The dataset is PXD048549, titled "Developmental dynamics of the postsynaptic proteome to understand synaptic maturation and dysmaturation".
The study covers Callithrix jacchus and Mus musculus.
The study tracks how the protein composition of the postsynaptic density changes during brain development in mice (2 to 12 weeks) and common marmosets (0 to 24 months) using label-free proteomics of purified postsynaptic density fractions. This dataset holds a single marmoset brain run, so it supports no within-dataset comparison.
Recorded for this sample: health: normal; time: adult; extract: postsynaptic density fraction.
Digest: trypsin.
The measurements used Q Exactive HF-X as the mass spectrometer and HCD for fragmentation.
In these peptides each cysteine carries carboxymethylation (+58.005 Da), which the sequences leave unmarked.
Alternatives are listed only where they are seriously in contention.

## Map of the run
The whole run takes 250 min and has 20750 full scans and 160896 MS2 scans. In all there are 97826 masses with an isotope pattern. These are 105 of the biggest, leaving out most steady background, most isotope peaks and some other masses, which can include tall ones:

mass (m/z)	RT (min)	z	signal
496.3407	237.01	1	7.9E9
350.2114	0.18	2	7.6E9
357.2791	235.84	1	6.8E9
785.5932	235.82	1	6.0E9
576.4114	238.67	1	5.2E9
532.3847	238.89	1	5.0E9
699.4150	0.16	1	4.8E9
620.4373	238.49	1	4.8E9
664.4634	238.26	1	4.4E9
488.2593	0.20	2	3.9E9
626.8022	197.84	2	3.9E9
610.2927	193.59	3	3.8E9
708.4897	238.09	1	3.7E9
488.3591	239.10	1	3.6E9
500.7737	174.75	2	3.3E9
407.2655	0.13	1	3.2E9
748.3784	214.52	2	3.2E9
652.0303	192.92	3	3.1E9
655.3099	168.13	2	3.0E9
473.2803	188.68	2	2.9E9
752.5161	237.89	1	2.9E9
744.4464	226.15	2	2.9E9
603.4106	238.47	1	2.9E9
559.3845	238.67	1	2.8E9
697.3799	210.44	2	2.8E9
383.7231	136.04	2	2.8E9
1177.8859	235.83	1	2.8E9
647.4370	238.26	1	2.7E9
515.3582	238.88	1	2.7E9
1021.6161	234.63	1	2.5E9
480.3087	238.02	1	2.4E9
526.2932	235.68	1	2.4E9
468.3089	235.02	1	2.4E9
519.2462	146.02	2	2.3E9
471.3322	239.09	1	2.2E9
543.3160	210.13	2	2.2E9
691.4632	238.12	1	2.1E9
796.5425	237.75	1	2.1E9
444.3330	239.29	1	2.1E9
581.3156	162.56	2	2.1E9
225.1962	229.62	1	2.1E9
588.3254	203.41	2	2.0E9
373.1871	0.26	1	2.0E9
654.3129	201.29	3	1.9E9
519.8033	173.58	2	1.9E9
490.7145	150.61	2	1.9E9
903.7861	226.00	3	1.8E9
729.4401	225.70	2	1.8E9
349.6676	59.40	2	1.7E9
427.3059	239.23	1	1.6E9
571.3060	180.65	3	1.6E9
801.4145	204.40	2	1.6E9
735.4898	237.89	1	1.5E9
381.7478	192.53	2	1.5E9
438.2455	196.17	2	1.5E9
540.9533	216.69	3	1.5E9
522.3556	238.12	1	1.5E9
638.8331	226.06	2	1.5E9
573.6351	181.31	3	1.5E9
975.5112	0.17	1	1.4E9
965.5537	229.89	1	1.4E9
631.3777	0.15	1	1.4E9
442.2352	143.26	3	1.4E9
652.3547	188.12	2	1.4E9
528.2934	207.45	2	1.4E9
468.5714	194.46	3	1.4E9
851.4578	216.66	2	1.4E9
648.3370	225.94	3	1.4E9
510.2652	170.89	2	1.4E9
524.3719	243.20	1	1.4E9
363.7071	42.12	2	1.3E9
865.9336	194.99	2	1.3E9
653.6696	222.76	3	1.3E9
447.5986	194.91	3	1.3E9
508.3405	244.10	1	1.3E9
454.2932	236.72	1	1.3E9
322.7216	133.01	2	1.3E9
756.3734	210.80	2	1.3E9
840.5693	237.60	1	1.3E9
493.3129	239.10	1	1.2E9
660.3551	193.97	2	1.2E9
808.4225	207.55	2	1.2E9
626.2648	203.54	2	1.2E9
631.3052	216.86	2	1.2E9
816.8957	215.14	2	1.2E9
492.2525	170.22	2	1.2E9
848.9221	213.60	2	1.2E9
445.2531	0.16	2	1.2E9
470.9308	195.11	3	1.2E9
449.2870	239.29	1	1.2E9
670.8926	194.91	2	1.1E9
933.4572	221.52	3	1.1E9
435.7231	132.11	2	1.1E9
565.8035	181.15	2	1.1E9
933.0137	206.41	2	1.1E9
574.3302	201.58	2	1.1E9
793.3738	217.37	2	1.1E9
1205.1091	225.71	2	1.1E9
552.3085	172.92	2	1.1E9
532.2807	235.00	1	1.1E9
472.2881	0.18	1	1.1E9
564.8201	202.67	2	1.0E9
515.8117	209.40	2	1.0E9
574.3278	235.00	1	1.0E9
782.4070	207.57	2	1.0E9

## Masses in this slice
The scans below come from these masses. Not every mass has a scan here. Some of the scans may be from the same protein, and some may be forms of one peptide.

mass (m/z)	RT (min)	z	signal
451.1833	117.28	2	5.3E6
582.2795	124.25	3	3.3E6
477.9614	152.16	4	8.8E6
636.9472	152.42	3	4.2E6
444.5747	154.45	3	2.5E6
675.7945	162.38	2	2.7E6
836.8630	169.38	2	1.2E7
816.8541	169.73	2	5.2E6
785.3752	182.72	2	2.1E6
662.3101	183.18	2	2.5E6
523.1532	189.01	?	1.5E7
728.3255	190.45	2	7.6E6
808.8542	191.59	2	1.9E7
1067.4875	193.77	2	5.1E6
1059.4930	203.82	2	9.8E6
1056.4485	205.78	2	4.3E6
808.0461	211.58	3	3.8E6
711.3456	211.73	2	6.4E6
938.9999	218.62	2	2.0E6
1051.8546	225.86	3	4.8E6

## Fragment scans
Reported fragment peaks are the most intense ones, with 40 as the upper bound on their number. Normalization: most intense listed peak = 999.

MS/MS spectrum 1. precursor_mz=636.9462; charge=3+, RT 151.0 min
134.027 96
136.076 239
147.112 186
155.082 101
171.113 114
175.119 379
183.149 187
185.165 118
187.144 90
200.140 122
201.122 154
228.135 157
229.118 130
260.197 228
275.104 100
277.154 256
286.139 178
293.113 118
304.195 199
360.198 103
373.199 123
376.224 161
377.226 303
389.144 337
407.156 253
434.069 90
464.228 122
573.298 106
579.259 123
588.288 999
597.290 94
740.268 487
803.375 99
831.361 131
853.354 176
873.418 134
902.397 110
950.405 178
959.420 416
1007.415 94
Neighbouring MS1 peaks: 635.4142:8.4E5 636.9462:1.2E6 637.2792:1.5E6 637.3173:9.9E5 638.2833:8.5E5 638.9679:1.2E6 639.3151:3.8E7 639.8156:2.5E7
Proposed sequence: TSIRDPCAGPICDCKR
Estimated confidence: 99%
Source protein: Calcium voltage-gated channel auxiliary subunit alpha2delta 1 (CACNA2D1, A0A8I3X294)
Assigned peaks: 175.119 [y1] | 464.228 [y3] | 573.298 [b5] | 579.259 [y4] | 740.268 [y5] | 803.375 [a7] | 831.361 [b7] | 853.354 [y6] | 902.397 [b8] | 950.405 [y7] | 959.420 [b9] | 1007.415 [y8]

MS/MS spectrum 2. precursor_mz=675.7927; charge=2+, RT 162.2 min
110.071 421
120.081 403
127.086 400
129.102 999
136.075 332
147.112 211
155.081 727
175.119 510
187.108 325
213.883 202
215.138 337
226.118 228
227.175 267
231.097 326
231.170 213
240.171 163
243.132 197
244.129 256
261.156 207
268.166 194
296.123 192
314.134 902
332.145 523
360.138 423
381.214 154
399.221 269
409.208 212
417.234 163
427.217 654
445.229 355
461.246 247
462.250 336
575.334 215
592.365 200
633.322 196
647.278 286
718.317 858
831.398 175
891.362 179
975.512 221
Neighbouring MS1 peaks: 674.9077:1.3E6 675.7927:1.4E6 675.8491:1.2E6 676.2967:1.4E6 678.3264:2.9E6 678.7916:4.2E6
Proposed sequence: GPIQWM(ox)ACENK
Estimated confidence: 99%
Source protein: Calcium voltage-gated channel auxiliary subunit alpha2delta 1 (CACNA2D1, A0A8I3X294)
Assigned peaks: 127.086 [a2] | 129.102 [y1-H2O] | 147.112 [y1] | 155.081 [b2] | 240.171 [a3] | 244.129 [y2-NH3] | 261.156 [y2] | 268.166 [b3] | 647.278 [y10²⁺] | 891.362 [y7-CH4SO]

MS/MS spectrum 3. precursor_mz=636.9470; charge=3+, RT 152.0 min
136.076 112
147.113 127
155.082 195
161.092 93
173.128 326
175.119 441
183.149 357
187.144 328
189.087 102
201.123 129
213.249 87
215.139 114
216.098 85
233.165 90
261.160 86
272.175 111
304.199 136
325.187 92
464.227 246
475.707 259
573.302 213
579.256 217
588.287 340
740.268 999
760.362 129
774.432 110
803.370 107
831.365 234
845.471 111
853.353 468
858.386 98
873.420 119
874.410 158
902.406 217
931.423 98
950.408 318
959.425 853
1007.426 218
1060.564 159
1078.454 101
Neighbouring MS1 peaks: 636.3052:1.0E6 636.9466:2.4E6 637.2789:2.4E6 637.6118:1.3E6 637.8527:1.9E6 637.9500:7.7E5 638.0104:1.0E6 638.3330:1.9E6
The same precursor as scan 1. The peaks in common include scan 1's b9, y1, y3, y4, y5, y6, y7 and y8.
Proposed sequence: TSIRDPCAGPICDCKR
Estimated confidence: 99%
Source protein: Calcium voltage-gated channel auxiliary subunit alpha2delta 1 (CACNA2D1, A0A8I3X294)
Assigned peaks: 155.082 [int. GP] | 161.092 [a2] | 173.128 [int. SI-CO] | 175.119 [y1] | 189.087 [b2] | 201.123 [int. SI] | 464.227 [y3] | 475.707 [y7²⁺] | 573.302 [b5] | 579.256 [y4] | 740.268 [y5] | 803.370 [a7] | 831.365 [b7] | 853.353 [y6] | 874.410 [a8] | 902.406 [b8] | 950.408 [y7] | 959.425 [b9] | 1007.426 [y8] | 1078.454 [y9]

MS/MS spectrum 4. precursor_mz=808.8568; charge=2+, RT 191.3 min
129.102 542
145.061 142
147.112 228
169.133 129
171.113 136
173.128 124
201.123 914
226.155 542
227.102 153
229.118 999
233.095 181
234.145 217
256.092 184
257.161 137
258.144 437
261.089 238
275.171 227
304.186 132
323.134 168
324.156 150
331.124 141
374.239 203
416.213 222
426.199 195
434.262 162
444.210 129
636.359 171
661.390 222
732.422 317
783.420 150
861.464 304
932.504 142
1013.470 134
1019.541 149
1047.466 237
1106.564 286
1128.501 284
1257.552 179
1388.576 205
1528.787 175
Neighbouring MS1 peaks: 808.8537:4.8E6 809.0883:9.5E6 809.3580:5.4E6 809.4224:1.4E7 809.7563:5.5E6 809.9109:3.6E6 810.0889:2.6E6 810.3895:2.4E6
Proposed sequence: VEMEDDDFTTSLSK
Estimated confidence: 99%
Source protein: Calcium voltage-gated channel auxiliary subunit alpha2delta 1 (CACNA2D1, A0A8I3X294)
Assigned peaks: 129.102 [y1-H2O] | 147.112 [y1] | 201.123 [a2] | 229.118 [b2] | 234.145 [y2] | 434.262 [y4] | 636.359 [y6] | 783.420 [y7] | 1013.470 [y9] | 1128.501 [y10] | 1257.552 [y11] | 1388.576 [y12]

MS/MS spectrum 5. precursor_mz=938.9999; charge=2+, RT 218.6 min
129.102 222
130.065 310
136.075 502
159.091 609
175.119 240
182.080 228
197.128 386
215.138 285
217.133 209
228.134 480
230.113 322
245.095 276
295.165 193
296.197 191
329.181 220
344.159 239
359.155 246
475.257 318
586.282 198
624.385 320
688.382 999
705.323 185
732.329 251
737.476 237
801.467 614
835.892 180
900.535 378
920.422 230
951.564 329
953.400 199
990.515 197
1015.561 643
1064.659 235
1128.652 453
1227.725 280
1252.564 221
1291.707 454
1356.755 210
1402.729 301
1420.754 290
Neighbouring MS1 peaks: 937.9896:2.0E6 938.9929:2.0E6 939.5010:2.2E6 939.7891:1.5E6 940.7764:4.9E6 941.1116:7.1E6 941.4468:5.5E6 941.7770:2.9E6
Proposed sequence: INTQEYLDVLGRPM(ox)VL
Estimated confidence: 99%
Source protein: Calcium voltage-gated channel auxiliary subunit alpha2delta 1 (CACNA2D1, A0A8I3X294) (or a close relative)
Assigned peaks: 136.075 [Imm-Y] | 228.134 [b2] | 230.113 [int. TQ] | 245.095 [int. PM(ox)] | 329.181 [b3] | 344.159 [int. NTQ] | 359.155 [int. TQE] | 475.257 [y4] | 586.282 [b5] | 624.385 [y6-CH4SO] | 688.382 [y6] | 732.329 [b6-NH3] | 801.467 [y7] | 900.535 [y8] | 951.564 [y9-CH4SO] | 1015.561 [y9] | 1128.652 [y10] | 1291.707 [y11] | 1356.755 [y12-CH4SO] | 1402.729 [b12] | 1420.754 [y12]

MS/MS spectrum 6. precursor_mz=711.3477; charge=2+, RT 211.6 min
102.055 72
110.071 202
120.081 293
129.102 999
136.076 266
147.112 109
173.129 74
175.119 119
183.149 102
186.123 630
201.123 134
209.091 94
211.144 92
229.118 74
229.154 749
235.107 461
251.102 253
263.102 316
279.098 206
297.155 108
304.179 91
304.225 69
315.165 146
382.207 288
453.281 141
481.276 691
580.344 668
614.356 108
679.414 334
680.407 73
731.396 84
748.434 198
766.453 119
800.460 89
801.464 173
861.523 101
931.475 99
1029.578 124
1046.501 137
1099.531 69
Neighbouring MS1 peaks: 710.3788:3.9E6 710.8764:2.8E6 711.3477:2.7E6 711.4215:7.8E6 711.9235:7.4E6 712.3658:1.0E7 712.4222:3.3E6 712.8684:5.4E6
Proposed sequence: DFLDAELENDIK
Estimated confidence: 80%
Source protein: Calcium voltage-gated channel auxiliary subunit alpha2delta 1 (CACNA2D1, A0A8I3X294), if the peptide is right
Assigned peaks: 102.055 [Imm-E] | 120.081 [Imm-F] | 129.102 [y1-H2O] | 147.112 [y1] | 235.107 [a2] | 263.102 [b2] | 731.396 [y6] | 931.475 [y8] | 1046.501 [y9]

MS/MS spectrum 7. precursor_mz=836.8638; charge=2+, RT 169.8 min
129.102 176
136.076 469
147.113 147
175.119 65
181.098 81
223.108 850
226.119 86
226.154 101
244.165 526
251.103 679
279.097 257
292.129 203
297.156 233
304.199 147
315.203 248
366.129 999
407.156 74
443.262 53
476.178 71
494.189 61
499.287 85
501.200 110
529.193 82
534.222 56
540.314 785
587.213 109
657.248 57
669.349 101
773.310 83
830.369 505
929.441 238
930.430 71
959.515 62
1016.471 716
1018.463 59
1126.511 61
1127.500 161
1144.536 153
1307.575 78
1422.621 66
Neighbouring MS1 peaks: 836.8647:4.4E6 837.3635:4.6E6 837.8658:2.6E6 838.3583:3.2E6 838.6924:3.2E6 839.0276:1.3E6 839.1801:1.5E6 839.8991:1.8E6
Proposed sequence: SYDYQSVCEPGAAPK
Estimated confidence: 99%
Source protein: Calcium voltage-gated channel auxiliary subunit alpha2delta 1 (CACNA2D1, A0A8I3X294)
Assigned peaks: 129.102 [y1-H2O] | 136.076 [Imm-Y] | 147.113 [y1] | 223.108 [a2] | 226.119 [int. PGA] | 226.154 [y2-H2O] | 244.165 [y2] | 251.103 [b2] | 279.097 [int. YD] | 292.129 [int. YQ] | 297.156 [int. PGAA] | 315.203 [y3] | 366.129 [b3] | 407.156 [int. DYQ] | 443.262 [y5] | 476.178 [int. QSVC] | 494.189 [int. DYQS] | 501.200 [a4] | 529.193 [b4] | 540.314 [y6] | 657.248 [b5] | 830.369 [y8] | 929.441 [y9] | 1016.471 [y10] | 1126.511 [y11-H2O] | 1127.500 [y11-NH3] | 1144.536 [y11] | 1422.621 [y13]

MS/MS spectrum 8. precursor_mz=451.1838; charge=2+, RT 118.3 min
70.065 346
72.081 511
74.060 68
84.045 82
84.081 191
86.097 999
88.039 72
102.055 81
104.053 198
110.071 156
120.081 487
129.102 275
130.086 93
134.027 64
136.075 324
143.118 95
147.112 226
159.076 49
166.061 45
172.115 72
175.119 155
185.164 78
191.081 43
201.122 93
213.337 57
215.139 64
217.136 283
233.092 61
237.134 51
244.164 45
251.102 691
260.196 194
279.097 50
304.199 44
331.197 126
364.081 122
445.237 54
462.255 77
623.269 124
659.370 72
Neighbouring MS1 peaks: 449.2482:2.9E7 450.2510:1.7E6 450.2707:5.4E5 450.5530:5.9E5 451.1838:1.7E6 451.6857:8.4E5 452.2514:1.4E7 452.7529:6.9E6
Proposed sequence: DYCSDLK
Estimated confidence: 98%
Source protein: Calcium voltage-gated channel auxiliary subunit alpha2delta 1 (CACNA2D1, A0A8I3X294)
Assigned peaks: 84.081 [Imm-K-NH3] | 86.097 [Imm-L/I] | 88.039 [a1] | 129.102 [y1-H2O] | 130.086 [y1-NH3] | 136.075 [Imm-Y] | 147.112 [y1] | 251.102 [a2] | 260.196 [y2] | 279.097 [b2] | 364.081 [int. CSD] | 462.255 [y4] | 623.269 [y5]

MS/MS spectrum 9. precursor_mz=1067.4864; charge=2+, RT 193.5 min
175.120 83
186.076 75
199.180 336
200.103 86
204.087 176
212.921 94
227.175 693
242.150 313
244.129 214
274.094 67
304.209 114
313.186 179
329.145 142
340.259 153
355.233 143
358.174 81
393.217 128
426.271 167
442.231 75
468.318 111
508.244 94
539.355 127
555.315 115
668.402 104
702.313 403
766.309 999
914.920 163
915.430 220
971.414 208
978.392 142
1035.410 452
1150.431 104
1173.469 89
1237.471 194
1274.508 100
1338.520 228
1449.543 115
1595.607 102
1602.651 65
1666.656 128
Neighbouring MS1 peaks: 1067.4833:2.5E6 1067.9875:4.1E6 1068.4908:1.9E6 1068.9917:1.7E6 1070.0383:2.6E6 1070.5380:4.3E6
Proposed sequence: LLIQAEQTSDGPDPCDM(ox)VK
Estimated confidence: 99%
Source protein: Calcium voltage-gated channel auxiliary subunit alpha2delta 1 (CACNA2D1, A0A8I3X294)
Assigned peaks: 199.180 [a2] | 200.103 [int. QA] | 227.175 [b2] | 242.150 [int. IQ] | 313.186 [int. IQA] | 329.145 [int. QAE] | 340.259 [b3] | 355.233 [int. LIQ] | 393.217 [y3] | 426.271 [int. LIQA] | 442.231 [int. IQAE] | 468.318 [b4] | 508.244 [y4] | 539.355 [b5] | 668.402 [b6] | 702.313 [y6-CH4SO] | 766.309 [y6] | 971.414 [y9-CH4SO] | 978.392 [y8] | 1035.410 [y9] | 1150.431 [y10] | 1173.469 [y11-CH4SO] | 1237.471 [y11] | 1338.520 [y12] | 1449.543 [y13-NH3] | 1595.607 [y14] | 1602.651 [y15-CH4SO] | 1666.656 [y15]

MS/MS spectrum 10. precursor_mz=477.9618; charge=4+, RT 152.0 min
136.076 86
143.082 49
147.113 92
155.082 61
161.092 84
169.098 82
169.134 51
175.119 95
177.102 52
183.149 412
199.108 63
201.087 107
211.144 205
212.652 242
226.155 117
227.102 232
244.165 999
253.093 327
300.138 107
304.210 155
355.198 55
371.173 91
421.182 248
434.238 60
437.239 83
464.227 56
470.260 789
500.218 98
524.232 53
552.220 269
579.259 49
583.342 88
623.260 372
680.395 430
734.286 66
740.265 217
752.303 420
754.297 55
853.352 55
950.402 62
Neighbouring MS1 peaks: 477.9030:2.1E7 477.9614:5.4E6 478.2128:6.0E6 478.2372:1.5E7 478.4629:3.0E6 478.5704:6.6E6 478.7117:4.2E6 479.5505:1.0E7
The same neutral mass as scan 3, in a different charge state and at about the same time. Shared peaks include scan 3's y1, y3, y4, y5, y6 and y7.
Proposed sequence: TSIRDPCAGPICDCKR
Estimated confidence: 90%
Source protein: Calcium voltage-gated channel auxiliary subunit alpha2delta 1 (CACNA2D1, A0A8I3X294)
Assigned peaks: 161.092 [a2] | 175.119 [y1] | 464.227 [y3] | 579.259 [y4] | 740.265 [y5] | 853.352 [y6] | 950.402 [y7]
Probable co-eluting peptide: DHPAMAEPLPEPK/3 at m/z 477.90, with 147.113 [y1] | 244.165 [y2] | 253.093 [b2] | 421.182 [b4] | 470.260 [y4] | 552.220 [b5] | 583.342 [y5] | 623.260 [b6] | 680.395 [y6] | 752.303 [b7]

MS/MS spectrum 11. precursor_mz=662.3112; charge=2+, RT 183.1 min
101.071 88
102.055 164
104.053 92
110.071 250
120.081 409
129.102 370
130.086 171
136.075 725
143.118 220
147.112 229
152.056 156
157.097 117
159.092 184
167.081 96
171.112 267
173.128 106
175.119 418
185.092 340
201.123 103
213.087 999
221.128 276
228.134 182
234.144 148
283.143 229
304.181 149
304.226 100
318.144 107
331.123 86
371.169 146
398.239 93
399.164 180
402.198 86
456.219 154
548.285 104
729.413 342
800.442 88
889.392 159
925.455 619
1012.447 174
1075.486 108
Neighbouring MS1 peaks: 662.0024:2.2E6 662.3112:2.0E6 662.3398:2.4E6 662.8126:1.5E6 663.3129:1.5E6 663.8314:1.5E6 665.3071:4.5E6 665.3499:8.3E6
Proposed sequence: TFSVGQHNYDR
Estimated confidence: 50%
Source protein: Calcium voltage-gated channel auxiliary subunit alpha2delta 1 (CACNA2D1, A0A8I3X294), if the peptide is right
Assigned peaks: 101.071 [Imm-Q] | 110.071 [Imm-H] | 120.081 [Imm-F] | 136.075 [Imm-Y] | 175.119 [y1] | 221.128 [a2] | 318.144 [b3-H2O] | 889.392 [y7] | 1075.486 [y9]

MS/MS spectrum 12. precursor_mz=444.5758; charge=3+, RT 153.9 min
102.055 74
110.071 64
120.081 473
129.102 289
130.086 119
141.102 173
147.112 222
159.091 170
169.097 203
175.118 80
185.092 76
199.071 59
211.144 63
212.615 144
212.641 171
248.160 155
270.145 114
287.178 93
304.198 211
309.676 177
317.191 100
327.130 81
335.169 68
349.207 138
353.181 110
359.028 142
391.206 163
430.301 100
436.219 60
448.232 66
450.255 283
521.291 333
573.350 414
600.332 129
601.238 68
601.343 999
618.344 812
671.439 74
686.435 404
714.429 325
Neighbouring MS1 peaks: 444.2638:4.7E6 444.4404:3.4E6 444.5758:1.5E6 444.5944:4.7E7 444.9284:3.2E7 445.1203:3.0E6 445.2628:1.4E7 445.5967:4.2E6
Proposed sequence: TKPNATTPATTTK
Estimated confidence: 99%
Source protein: Muc10 protein (Prol1, Q8VC95, Mus musculus)
Assigned peaks: 129.102 [y1-H2O] | 130.086 [y1-NH3] | 147.112 [y1] | 212.615 [b4-NH3²⁺] | 248.160 [y2] | 270.145 [int. TPA] | 309.676 [y6²⁺] | 349.207 [y3] | 450.255 [y4] | 521.291 [y5] | 600.332 [y6-H2O] | 618.344 [y6]

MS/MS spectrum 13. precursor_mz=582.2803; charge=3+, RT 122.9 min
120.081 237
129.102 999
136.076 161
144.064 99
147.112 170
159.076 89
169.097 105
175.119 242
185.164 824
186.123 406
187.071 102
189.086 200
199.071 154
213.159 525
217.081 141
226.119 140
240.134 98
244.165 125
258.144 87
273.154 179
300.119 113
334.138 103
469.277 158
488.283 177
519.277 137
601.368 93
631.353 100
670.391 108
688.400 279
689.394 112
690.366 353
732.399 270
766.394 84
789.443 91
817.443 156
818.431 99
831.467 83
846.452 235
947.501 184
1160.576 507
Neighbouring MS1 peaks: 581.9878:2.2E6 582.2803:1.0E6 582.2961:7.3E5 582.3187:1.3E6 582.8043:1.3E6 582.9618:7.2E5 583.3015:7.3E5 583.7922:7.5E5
Proposed sequence: KTPNNPSCNTDLINR
Estimated confidence: 60%
Source protein: Calcium voltage-gated channel auxiliary subunit alpha2delta 1 (CACNA2D1, A0A8I3X294), if the peptide is right
Assigned peaks: 175.119 [y1]

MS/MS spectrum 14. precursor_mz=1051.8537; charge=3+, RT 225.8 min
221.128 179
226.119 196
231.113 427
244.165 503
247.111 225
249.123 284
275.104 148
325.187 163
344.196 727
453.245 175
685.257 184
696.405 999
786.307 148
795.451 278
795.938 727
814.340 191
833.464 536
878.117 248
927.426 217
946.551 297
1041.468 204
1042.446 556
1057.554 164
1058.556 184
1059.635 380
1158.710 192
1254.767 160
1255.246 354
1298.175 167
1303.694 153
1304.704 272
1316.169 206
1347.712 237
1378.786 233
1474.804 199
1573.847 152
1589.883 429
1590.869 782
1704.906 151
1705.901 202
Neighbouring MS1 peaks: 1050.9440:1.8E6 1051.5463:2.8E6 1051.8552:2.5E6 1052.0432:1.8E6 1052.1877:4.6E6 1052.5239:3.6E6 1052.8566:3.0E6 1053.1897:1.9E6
Proposed sequence: FTLCPNGYYFAIDPN(deam)GYVLLHPNLQPK
Estimated confidence: 75%
Competing matches: FTLCPN(deam)GYYFAIDPNGYVLLHPNLQPK [10%]
The peaks do not settle the modification site.
Source protein: Calcium voltage-gated channel auxiliary subunit alpha2delta 1 (CACNA2D1, A0A8I3X294)
Assigned peaks (first sequence): 221.128 [a2] | 226.119 [int. QP] | 231.113 [b2-H2O] | 244.165 [y2] | 247.111 [int. LC-CO] | 249.123 [b2] | 275.104 [int. LC] | 325.187 [int. PNL] | 344.196 [b3-H2O] | 453.245 [int. PNLQ] | 696.405 [y6] | 795.938 [y14²⁺] | 833.464 [y7] | 946.551 [y8] | 1059.635 [y9] | 1158.710 [y10] | 1316.169 [y23²⁺] | 1378.786 [y12] | 1573.847 [y14-NH3] | 1590.869 [y14] | 1705.901 [y15]

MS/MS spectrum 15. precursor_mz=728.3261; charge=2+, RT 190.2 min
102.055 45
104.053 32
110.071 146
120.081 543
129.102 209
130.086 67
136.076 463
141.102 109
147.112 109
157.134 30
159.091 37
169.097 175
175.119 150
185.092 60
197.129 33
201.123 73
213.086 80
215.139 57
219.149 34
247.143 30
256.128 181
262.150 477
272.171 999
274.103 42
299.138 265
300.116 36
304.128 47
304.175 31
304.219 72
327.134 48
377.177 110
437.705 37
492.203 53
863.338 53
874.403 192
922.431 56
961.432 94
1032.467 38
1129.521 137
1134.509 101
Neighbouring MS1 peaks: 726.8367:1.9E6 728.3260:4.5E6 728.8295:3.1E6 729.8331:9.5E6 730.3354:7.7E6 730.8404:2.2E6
Proposed sequence: YYPASPWVDN(deam)SR
Estimated confidence: 90%
Source protein: Calcium voltage-gated channel auxiliary subunit alpha2delta 1 (CACNA2D1, A0A8I3X294)
Assigned peaks: 136.076 [Imm-Y] | 159.091 [Imm-W] | 175.119 [y1] | 256.128 [int. PAS] | 262.150 [y2] | 299.138 [a2] | 327.134 [b2] | 377.177 [y3] | 437.705 [y7²⁺] | 492.203 [y4] | 874.403 [y7] | 961.432 [y8] | 1032.467 [y9] | 1129.521 [y10]

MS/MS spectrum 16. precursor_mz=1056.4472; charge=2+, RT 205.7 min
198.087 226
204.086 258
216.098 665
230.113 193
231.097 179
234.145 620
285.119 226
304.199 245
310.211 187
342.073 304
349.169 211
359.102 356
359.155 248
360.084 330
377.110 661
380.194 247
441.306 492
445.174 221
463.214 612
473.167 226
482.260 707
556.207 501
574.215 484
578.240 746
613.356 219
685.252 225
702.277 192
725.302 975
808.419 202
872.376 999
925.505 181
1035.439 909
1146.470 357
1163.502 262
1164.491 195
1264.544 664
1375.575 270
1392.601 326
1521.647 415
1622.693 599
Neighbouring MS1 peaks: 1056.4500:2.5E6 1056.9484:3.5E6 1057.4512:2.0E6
Proposed sequence: QSCITEQTQYFFDNDSK
Estimated confidence: 99%
Source protein: Calcium voltage-gated channel auxiliary subunit alpha2delta 1 (CACNA2D1, A0A8I3X294)
Assigned peaks: 198.087 [b2-H2O] | 216.098 [b2] | 230.113 [int. QT] | 231.097 [int. TE] | 234.145 [y2] | 349.169 [y3] | 359.102 [b3-H2O] | 359.155 [int. TEQ] | 360.084 [b3-NH3] | 377.110 [b3] | 463.214 [y4] | 473.167 [b4-NH3] | 574.215 [b5-NH3] | 578.240 [y5] | 702.277 [b6-H2O] | 725.302 [y6] | 872.376 [y7] | 1035.439 [y8] | 1146.470 [y9-NH3] | 1163.502 [y9] | 1264.544 [y10] | 1375.575 [y11-NH3] | 1392.601 [y11] | 1521.647 [y12] | 1622.693 [y13]

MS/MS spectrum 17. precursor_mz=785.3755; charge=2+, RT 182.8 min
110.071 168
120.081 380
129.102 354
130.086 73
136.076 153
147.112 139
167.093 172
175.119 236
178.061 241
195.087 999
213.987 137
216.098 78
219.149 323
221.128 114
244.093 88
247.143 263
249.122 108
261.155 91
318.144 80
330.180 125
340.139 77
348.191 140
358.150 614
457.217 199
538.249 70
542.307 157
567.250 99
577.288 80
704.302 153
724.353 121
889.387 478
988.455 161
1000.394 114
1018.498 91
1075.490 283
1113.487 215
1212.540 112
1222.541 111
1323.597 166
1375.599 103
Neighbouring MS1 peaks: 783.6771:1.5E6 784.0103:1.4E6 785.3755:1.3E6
Proposed sequence: VFTFSVGQHNYDR
Estimated confidence: 99%
Source protein: Calcium voltage-gated channel auxiliary subunit alpha2delta 1 (CACNA2D1, A0A8I3X294)
Assigned peaks: 110.071 [Imm-H] | 120.081 [Imm-F] | 136.076 [Imm-Y] | 175.119 [y1] | 219.149 [a2] | 221.128 [int. FT-CO] | 247.143 [b2] | 249.122 [int. FT] | 330.180 [b3-H2O] | 348.191 [b3] | 538.249 [y9²⁺] | 567.250 [y4] | 704.302 [y5] | 889.387 [y7] | 988.455 [y8] | 1075.490 [y9] | 1222.541 [y10] | 1323.597 [y11]
Probable co-eluting peptide: GHYVLCDFGSATNK/2 at m/z 785.35, with 147.112 [y1] | 195.087 [b2] | 261.155 [y2] | 358.150 [b3] | 457.217 [b4] | 577.288 [y6] | 1000.394 [y9] | 1113.487 [y10]

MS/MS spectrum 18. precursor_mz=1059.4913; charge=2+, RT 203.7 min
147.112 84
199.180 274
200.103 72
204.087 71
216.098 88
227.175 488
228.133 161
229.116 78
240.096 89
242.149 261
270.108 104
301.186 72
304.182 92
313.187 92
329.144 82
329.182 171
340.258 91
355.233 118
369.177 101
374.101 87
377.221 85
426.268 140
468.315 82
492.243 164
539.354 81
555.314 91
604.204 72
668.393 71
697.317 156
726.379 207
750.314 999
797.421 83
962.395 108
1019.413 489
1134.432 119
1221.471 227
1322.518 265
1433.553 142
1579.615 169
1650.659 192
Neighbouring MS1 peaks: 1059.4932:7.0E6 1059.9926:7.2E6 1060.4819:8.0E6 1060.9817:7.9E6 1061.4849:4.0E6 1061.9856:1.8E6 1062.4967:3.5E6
Compared with scan 9, the neutral mass is about 15.99 Da lighter. Shared peaks include scan 9's b2, b3, b4, b5 and b6. Moved by the same mass: that scan's y3 to 377.221, y4 to 492.243, y6 to 750.314, y8 to 962.395, y9 to 1019.413.
Proposed sequence: LLIQAEQTSDGPDPCDMVK
Estimated confidence: 99%
Source protein: Calcium voltage-gated channel auxiliary subunit alpha2delta 1 (CACNA2D1, A0A8I3X294)
Assigned peaks: 147.112 [y1] | 199.180 [a2] | 200.103 [int. QA] | 227.175 [b2] | 242.149 [int. IQ] | 270.108 [int. DGP] | 313.187 [int. IQA] | 329.144 [int. QAE] | 340.258 [b3] | 355.233 [int. LIQ] | 374.101 [int. DPC] | 377.221 [y3] | 426.268 [int. LIQA] | 468.315 [b4] | 492.243 [y4] | 539.354 [b5] | 604.204 [int. PCDMV] | 668.393 [b6] | 750.314 [y6] | 962.395 [y8] | 1019.413 [y9] | 1134.432 [y10] | 1221.471 [y11] | 1322.518 [y12] | 1433.553 [y13-NH3] | 1579.615 [y14] | 1650.659 [y15]

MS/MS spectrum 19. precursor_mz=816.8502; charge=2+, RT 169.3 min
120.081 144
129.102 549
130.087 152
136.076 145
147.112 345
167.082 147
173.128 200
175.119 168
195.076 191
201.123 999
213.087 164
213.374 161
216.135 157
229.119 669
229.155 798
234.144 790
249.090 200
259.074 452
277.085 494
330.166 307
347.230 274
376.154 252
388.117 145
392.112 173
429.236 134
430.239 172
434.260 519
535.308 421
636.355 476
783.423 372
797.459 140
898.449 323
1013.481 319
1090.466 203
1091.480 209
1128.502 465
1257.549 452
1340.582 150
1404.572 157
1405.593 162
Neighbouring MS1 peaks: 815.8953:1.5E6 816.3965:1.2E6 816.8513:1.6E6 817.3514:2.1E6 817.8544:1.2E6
Compared with scan 4, this peptide measures about 15.99 Da heavier. Recurring here: scan 4's y1, y2, y4, y6, y7, y9, y10 and y11. Shifted by that mass: that scan's y12 to 1404.572.
Proposed sequence: VEM(ox)EDDDFTTSLSK
Estimated confidence: 99%
Source protein: Calcium voltage-gated channel auxiliary subunit alpha2delta 1 (CACNA2D1, A0A8I3X294)
Assigned peaks: 120.081 [Imm-F] | 129.102 [y1-H2O] | 130.087 [y1-NH3] | 147.112 [y1] | 201.123 [a2] | 216.135 [y2-H2O] | 229.119 [b2] | 234.144 [y2] | 249.090 [int. EM(ox)-CO] | 259.074 [int. EM(ox)-H2O] | 277.085 [int. EM(ox)] | 347.230 [y3] | 376.154 [b3] | 392.112 [int. M(ox)ED] | 434.260 [y4] | 535.308 [y5] | 636.355 [y6] | 783.423 [y7] | 898.449 [y8] | 1013.481 [y9] | 1128.502 [y10] | 1257.549 [y11] | 1340.582 [y12-CH4SO] | 1404.572 [y12]

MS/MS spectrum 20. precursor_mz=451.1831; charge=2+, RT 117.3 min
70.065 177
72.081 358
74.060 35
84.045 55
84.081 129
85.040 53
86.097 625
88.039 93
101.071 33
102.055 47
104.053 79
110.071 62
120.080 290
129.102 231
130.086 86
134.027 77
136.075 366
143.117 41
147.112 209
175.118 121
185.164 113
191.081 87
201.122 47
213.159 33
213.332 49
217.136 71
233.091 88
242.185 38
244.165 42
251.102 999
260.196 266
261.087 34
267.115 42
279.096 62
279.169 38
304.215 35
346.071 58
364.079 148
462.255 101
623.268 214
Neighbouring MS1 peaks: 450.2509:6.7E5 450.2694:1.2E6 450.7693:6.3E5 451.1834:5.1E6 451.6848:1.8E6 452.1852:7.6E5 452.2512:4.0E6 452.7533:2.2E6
The same precursor as scan 8. The peaks in common include that scan's b2, y1, y2, y4 and y5.
Proposed sequence: DYCSDLK
Estimated confidence: 98%
Source protein: Calcium voltage-gated channel auxiliary subunit alpha2delta 1 (CACNA2D1, A0A8I3X294)
Assigned peaks: 84.081 [Imm-K-NH3] | 86.097 [Imm-L/I] | 88.039 [a1] | 129.102 [y1-H2O] | 130.086 [y1-NH3] | 136.075 [Imm-Y] | 147.112 [y1] | 242.185 [y2-H2O] | 251.102 [a2] | 260.196 [y2] | 261.087 [b2-H2O] | 279.096 [b2] | 346.071 [int. CSD-H2O] | 364.079 [int. CSD] | 462.255 [y4] | 623.268 [y5]

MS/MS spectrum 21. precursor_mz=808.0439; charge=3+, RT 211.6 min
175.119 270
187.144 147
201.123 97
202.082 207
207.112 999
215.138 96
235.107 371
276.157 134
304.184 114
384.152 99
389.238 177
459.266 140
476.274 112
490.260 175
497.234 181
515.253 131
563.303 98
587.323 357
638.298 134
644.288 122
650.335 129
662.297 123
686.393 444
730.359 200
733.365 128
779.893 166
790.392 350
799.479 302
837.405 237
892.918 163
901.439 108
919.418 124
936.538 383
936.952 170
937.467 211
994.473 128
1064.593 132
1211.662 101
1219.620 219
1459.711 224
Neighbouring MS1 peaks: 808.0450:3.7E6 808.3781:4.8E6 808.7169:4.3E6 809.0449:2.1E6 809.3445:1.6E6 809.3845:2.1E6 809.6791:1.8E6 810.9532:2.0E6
Proposed sequence: SFNSNAQDVSCFQHLVQANVR
Estimated confidence: 99%
Source protein: Calcium voltage-gated channel auxiliary subunit alpha2delta 1 (CACNA2D1, A0A8I3X294)
Assigned peaks: 175.119 [y1] | 202.082 [int. NS] | 207.112 [a2] | 235.107 [b2] | 459.266 [y4] | 587.323 [y5] | 686.393 [y6] | 730.359 [y12²⁺] | 779.893 [y13²⁺] | 799.479 [y7] | 837.405 [y14²⁺] | 892.918 [y15-NH3²⁺] | 901.439 [y15²⁺] | 936.538 [y8] | 936.952 [y16²⁺] | 1064.593 [y9] | 1211.662 [y10] | 1459.711 [y12]

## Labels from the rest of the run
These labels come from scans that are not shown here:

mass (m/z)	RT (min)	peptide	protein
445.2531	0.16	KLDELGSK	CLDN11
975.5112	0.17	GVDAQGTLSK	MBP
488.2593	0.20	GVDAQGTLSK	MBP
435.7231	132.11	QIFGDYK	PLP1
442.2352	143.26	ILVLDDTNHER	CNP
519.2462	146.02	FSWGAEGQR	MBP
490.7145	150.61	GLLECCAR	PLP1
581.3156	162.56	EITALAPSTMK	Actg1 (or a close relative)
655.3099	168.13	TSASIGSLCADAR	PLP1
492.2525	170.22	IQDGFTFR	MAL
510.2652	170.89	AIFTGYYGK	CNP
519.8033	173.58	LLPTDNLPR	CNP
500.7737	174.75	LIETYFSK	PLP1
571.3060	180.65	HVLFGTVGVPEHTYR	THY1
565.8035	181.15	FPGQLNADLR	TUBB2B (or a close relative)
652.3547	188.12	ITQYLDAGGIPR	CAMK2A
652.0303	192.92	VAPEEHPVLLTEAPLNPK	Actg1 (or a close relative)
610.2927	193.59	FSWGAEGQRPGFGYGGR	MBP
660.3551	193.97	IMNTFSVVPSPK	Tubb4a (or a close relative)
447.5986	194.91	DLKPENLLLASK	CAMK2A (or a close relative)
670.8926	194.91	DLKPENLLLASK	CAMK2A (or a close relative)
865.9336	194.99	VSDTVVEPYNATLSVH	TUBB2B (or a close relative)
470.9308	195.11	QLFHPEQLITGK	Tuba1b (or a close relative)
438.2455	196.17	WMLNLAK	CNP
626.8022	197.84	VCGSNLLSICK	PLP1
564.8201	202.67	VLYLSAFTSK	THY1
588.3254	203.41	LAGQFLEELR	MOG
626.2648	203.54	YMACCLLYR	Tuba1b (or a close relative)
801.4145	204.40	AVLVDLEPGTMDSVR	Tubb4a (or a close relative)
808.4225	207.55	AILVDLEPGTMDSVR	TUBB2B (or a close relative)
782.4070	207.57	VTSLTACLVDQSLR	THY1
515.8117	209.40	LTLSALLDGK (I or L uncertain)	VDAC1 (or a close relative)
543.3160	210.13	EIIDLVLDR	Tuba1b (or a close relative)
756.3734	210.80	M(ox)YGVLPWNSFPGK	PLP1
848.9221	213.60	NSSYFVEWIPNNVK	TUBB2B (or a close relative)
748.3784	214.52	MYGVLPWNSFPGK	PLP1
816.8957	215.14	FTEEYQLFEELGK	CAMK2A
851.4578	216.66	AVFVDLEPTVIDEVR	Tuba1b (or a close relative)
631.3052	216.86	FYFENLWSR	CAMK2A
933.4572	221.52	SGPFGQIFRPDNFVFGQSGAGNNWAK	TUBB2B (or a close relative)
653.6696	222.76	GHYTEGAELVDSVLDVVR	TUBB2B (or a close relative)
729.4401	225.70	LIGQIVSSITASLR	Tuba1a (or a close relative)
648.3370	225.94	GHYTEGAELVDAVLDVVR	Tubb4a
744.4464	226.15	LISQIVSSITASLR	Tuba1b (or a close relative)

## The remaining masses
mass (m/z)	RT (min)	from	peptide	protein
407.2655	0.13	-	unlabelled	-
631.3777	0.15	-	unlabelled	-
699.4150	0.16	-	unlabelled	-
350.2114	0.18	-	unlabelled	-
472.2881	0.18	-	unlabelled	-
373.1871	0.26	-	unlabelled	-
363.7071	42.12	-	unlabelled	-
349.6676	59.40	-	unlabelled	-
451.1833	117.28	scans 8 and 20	DYCSDLK	CACNA2D1
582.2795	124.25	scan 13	KTPNNPSCNTDLINR (uncertain)	CACNA2D1, if the peptide is right
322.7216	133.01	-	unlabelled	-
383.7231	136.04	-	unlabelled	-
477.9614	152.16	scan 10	TSIRDPCAGPICDCKR	CACNA2D1
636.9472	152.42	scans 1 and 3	TSIRDPCAGPICDCKR	CACNA2D1
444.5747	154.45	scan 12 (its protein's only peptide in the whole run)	TKPNATTPATTTK	Prol1 (rests on one peptide)
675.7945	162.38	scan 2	GPIQWM(ox)ACENK	CACNA2D1
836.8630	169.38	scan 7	SYDYQSVCEPGAAPK	CACNA2D1
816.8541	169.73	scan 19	VEM(ox)EDDDFTTSLSK	CACNA2D1
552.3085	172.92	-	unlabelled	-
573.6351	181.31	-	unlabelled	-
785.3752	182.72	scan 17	VFTFSVGQHNYDR	CACNA2D1
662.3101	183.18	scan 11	TFSVGQHNYDR (uncertain)	CACNA2D1, if the peptide is right
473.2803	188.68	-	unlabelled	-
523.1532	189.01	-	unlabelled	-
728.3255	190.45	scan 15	YYPASPWVDN(deam)SR	CACNA2D1
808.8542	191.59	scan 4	VEMEDDDFTTSLSK	CACNA2D1
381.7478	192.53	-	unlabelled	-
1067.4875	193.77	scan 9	LLIQAEQTSDGPDPCDM(ox)VK	CACNA2D1
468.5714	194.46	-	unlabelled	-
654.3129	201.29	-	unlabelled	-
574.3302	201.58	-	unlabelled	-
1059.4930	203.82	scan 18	LLIQAEQTSDGPDPCDMVK	CACNA2D1
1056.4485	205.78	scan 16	QSCITEQTQYFFDNDSK	CACNA2D1
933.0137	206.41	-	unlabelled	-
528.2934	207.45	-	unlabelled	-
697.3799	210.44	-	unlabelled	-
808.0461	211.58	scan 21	SFNSNAQDVSCFQHLVQANVR	CACNA2D1
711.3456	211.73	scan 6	DFLDAELENDIK (uncertain)	CACNA2D1, if the peptide is right
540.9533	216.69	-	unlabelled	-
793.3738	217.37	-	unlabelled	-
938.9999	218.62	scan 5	INTQEYLDVLGRPM(ox)VL	CACNA2D1 (or a close relative)
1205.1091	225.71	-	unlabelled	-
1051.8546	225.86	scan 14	FTLCPNGYYFAIDPN(deam)GYVLLHPNLQPK (site uncertain)	CACNA2D1
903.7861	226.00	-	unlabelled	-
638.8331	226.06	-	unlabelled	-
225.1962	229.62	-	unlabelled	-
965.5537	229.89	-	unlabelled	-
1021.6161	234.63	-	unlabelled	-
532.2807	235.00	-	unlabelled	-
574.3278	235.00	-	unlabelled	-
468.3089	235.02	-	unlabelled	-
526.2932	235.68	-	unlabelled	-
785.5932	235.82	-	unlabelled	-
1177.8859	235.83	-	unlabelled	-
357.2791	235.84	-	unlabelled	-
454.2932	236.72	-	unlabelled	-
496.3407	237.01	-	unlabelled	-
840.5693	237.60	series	probably an ethoxylated polymer, one of a series 44.026 Da apart in neutral mass	-
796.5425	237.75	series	probably an ethoxylated polymer, one of a series 44.026 Da apart in neutral mass	-
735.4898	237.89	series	probably an ethoxylated polymer, one of a series 44.026 Da apart in neutral mass	-
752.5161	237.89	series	probably an ethoxylated polymer, one of a series 44.026 Da apart in neutral mass	-
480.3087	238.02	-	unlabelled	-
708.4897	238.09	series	probably an ethoxylated polymer, one of a series 44.026 Da apart in neutral mass	-
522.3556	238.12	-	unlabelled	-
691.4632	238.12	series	probably an ethoxylated polymer, one of a series 44.026 Da apart in neutral mass	-
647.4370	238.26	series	probably an ethoxylated polymer, one of a series 44.026 Da apart in neutral mass	-
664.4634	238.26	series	probably an ethoxylated polymer, one of a series 44.026 Da apart in neutral mass	-
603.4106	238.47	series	probably an ethoxylated polymer, one of a series 44.026 Da apart in neutral mass	-
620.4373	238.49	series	probably an ethoxylated polymer, one of a series 44.026 Da apart in neutral mass	-
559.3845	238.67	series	probably an ethoxylated polymer, one of a series 44.026 Da apart in neutral mass	-
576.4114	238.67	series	probably an ethoxylated polymer, one of a series 44.026 Da apart in neutral mass	-
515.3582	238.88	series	probably an ethoxylated polymer, one of a series 44.026 Da apart in neutral mass	-
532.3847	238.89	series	probably an ethoxylated polymer, one of a series 44.026 Da apart in neutral mass	-
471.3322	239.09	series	probably an ethoxylated polymer, one of a series 44.026 Da apart in neutral mass	-
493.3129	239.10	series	probably an ethoxylated polymer, one of a series 44.026 Da apart in neutral mass	-
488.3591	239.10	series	probably an ethoxylated polymer, one of a series 44.026 Da apart in neutral mass	-
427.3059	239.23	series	probably an ethoxylated polymer, one of a series 44.026 Da apart in neutral mass	-
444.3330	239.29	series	probably an ethoxylated polymer, one of a series 44.026 Da apart in neutral mass	-
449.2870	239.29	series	probably an ethoxylated polymer, one of a series 44.026 Da apart in neutral mass	-
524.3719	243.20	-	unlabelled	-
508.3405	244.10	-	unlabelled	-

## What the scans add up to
- Scans 1, 2, 3, 4, 5, 7, 8, 9, 10, 14, 15, 16, 17, 18, 19, 20 and 21: 12 peptides of Calcium voltage-gated channel auxiliary subunit alpha2delta 1 (CACNA2D1, A0A8I3X294). These scans cover residues 217-228, 293-313, 384-407, 421-436, 504-530, 669-675, 832-847, 901-915, 962-992 and 1034-1052 of its 1107 residues. 1 of the peptides could also come from a close relative. Scans 6, 11 and 13 may belong here too.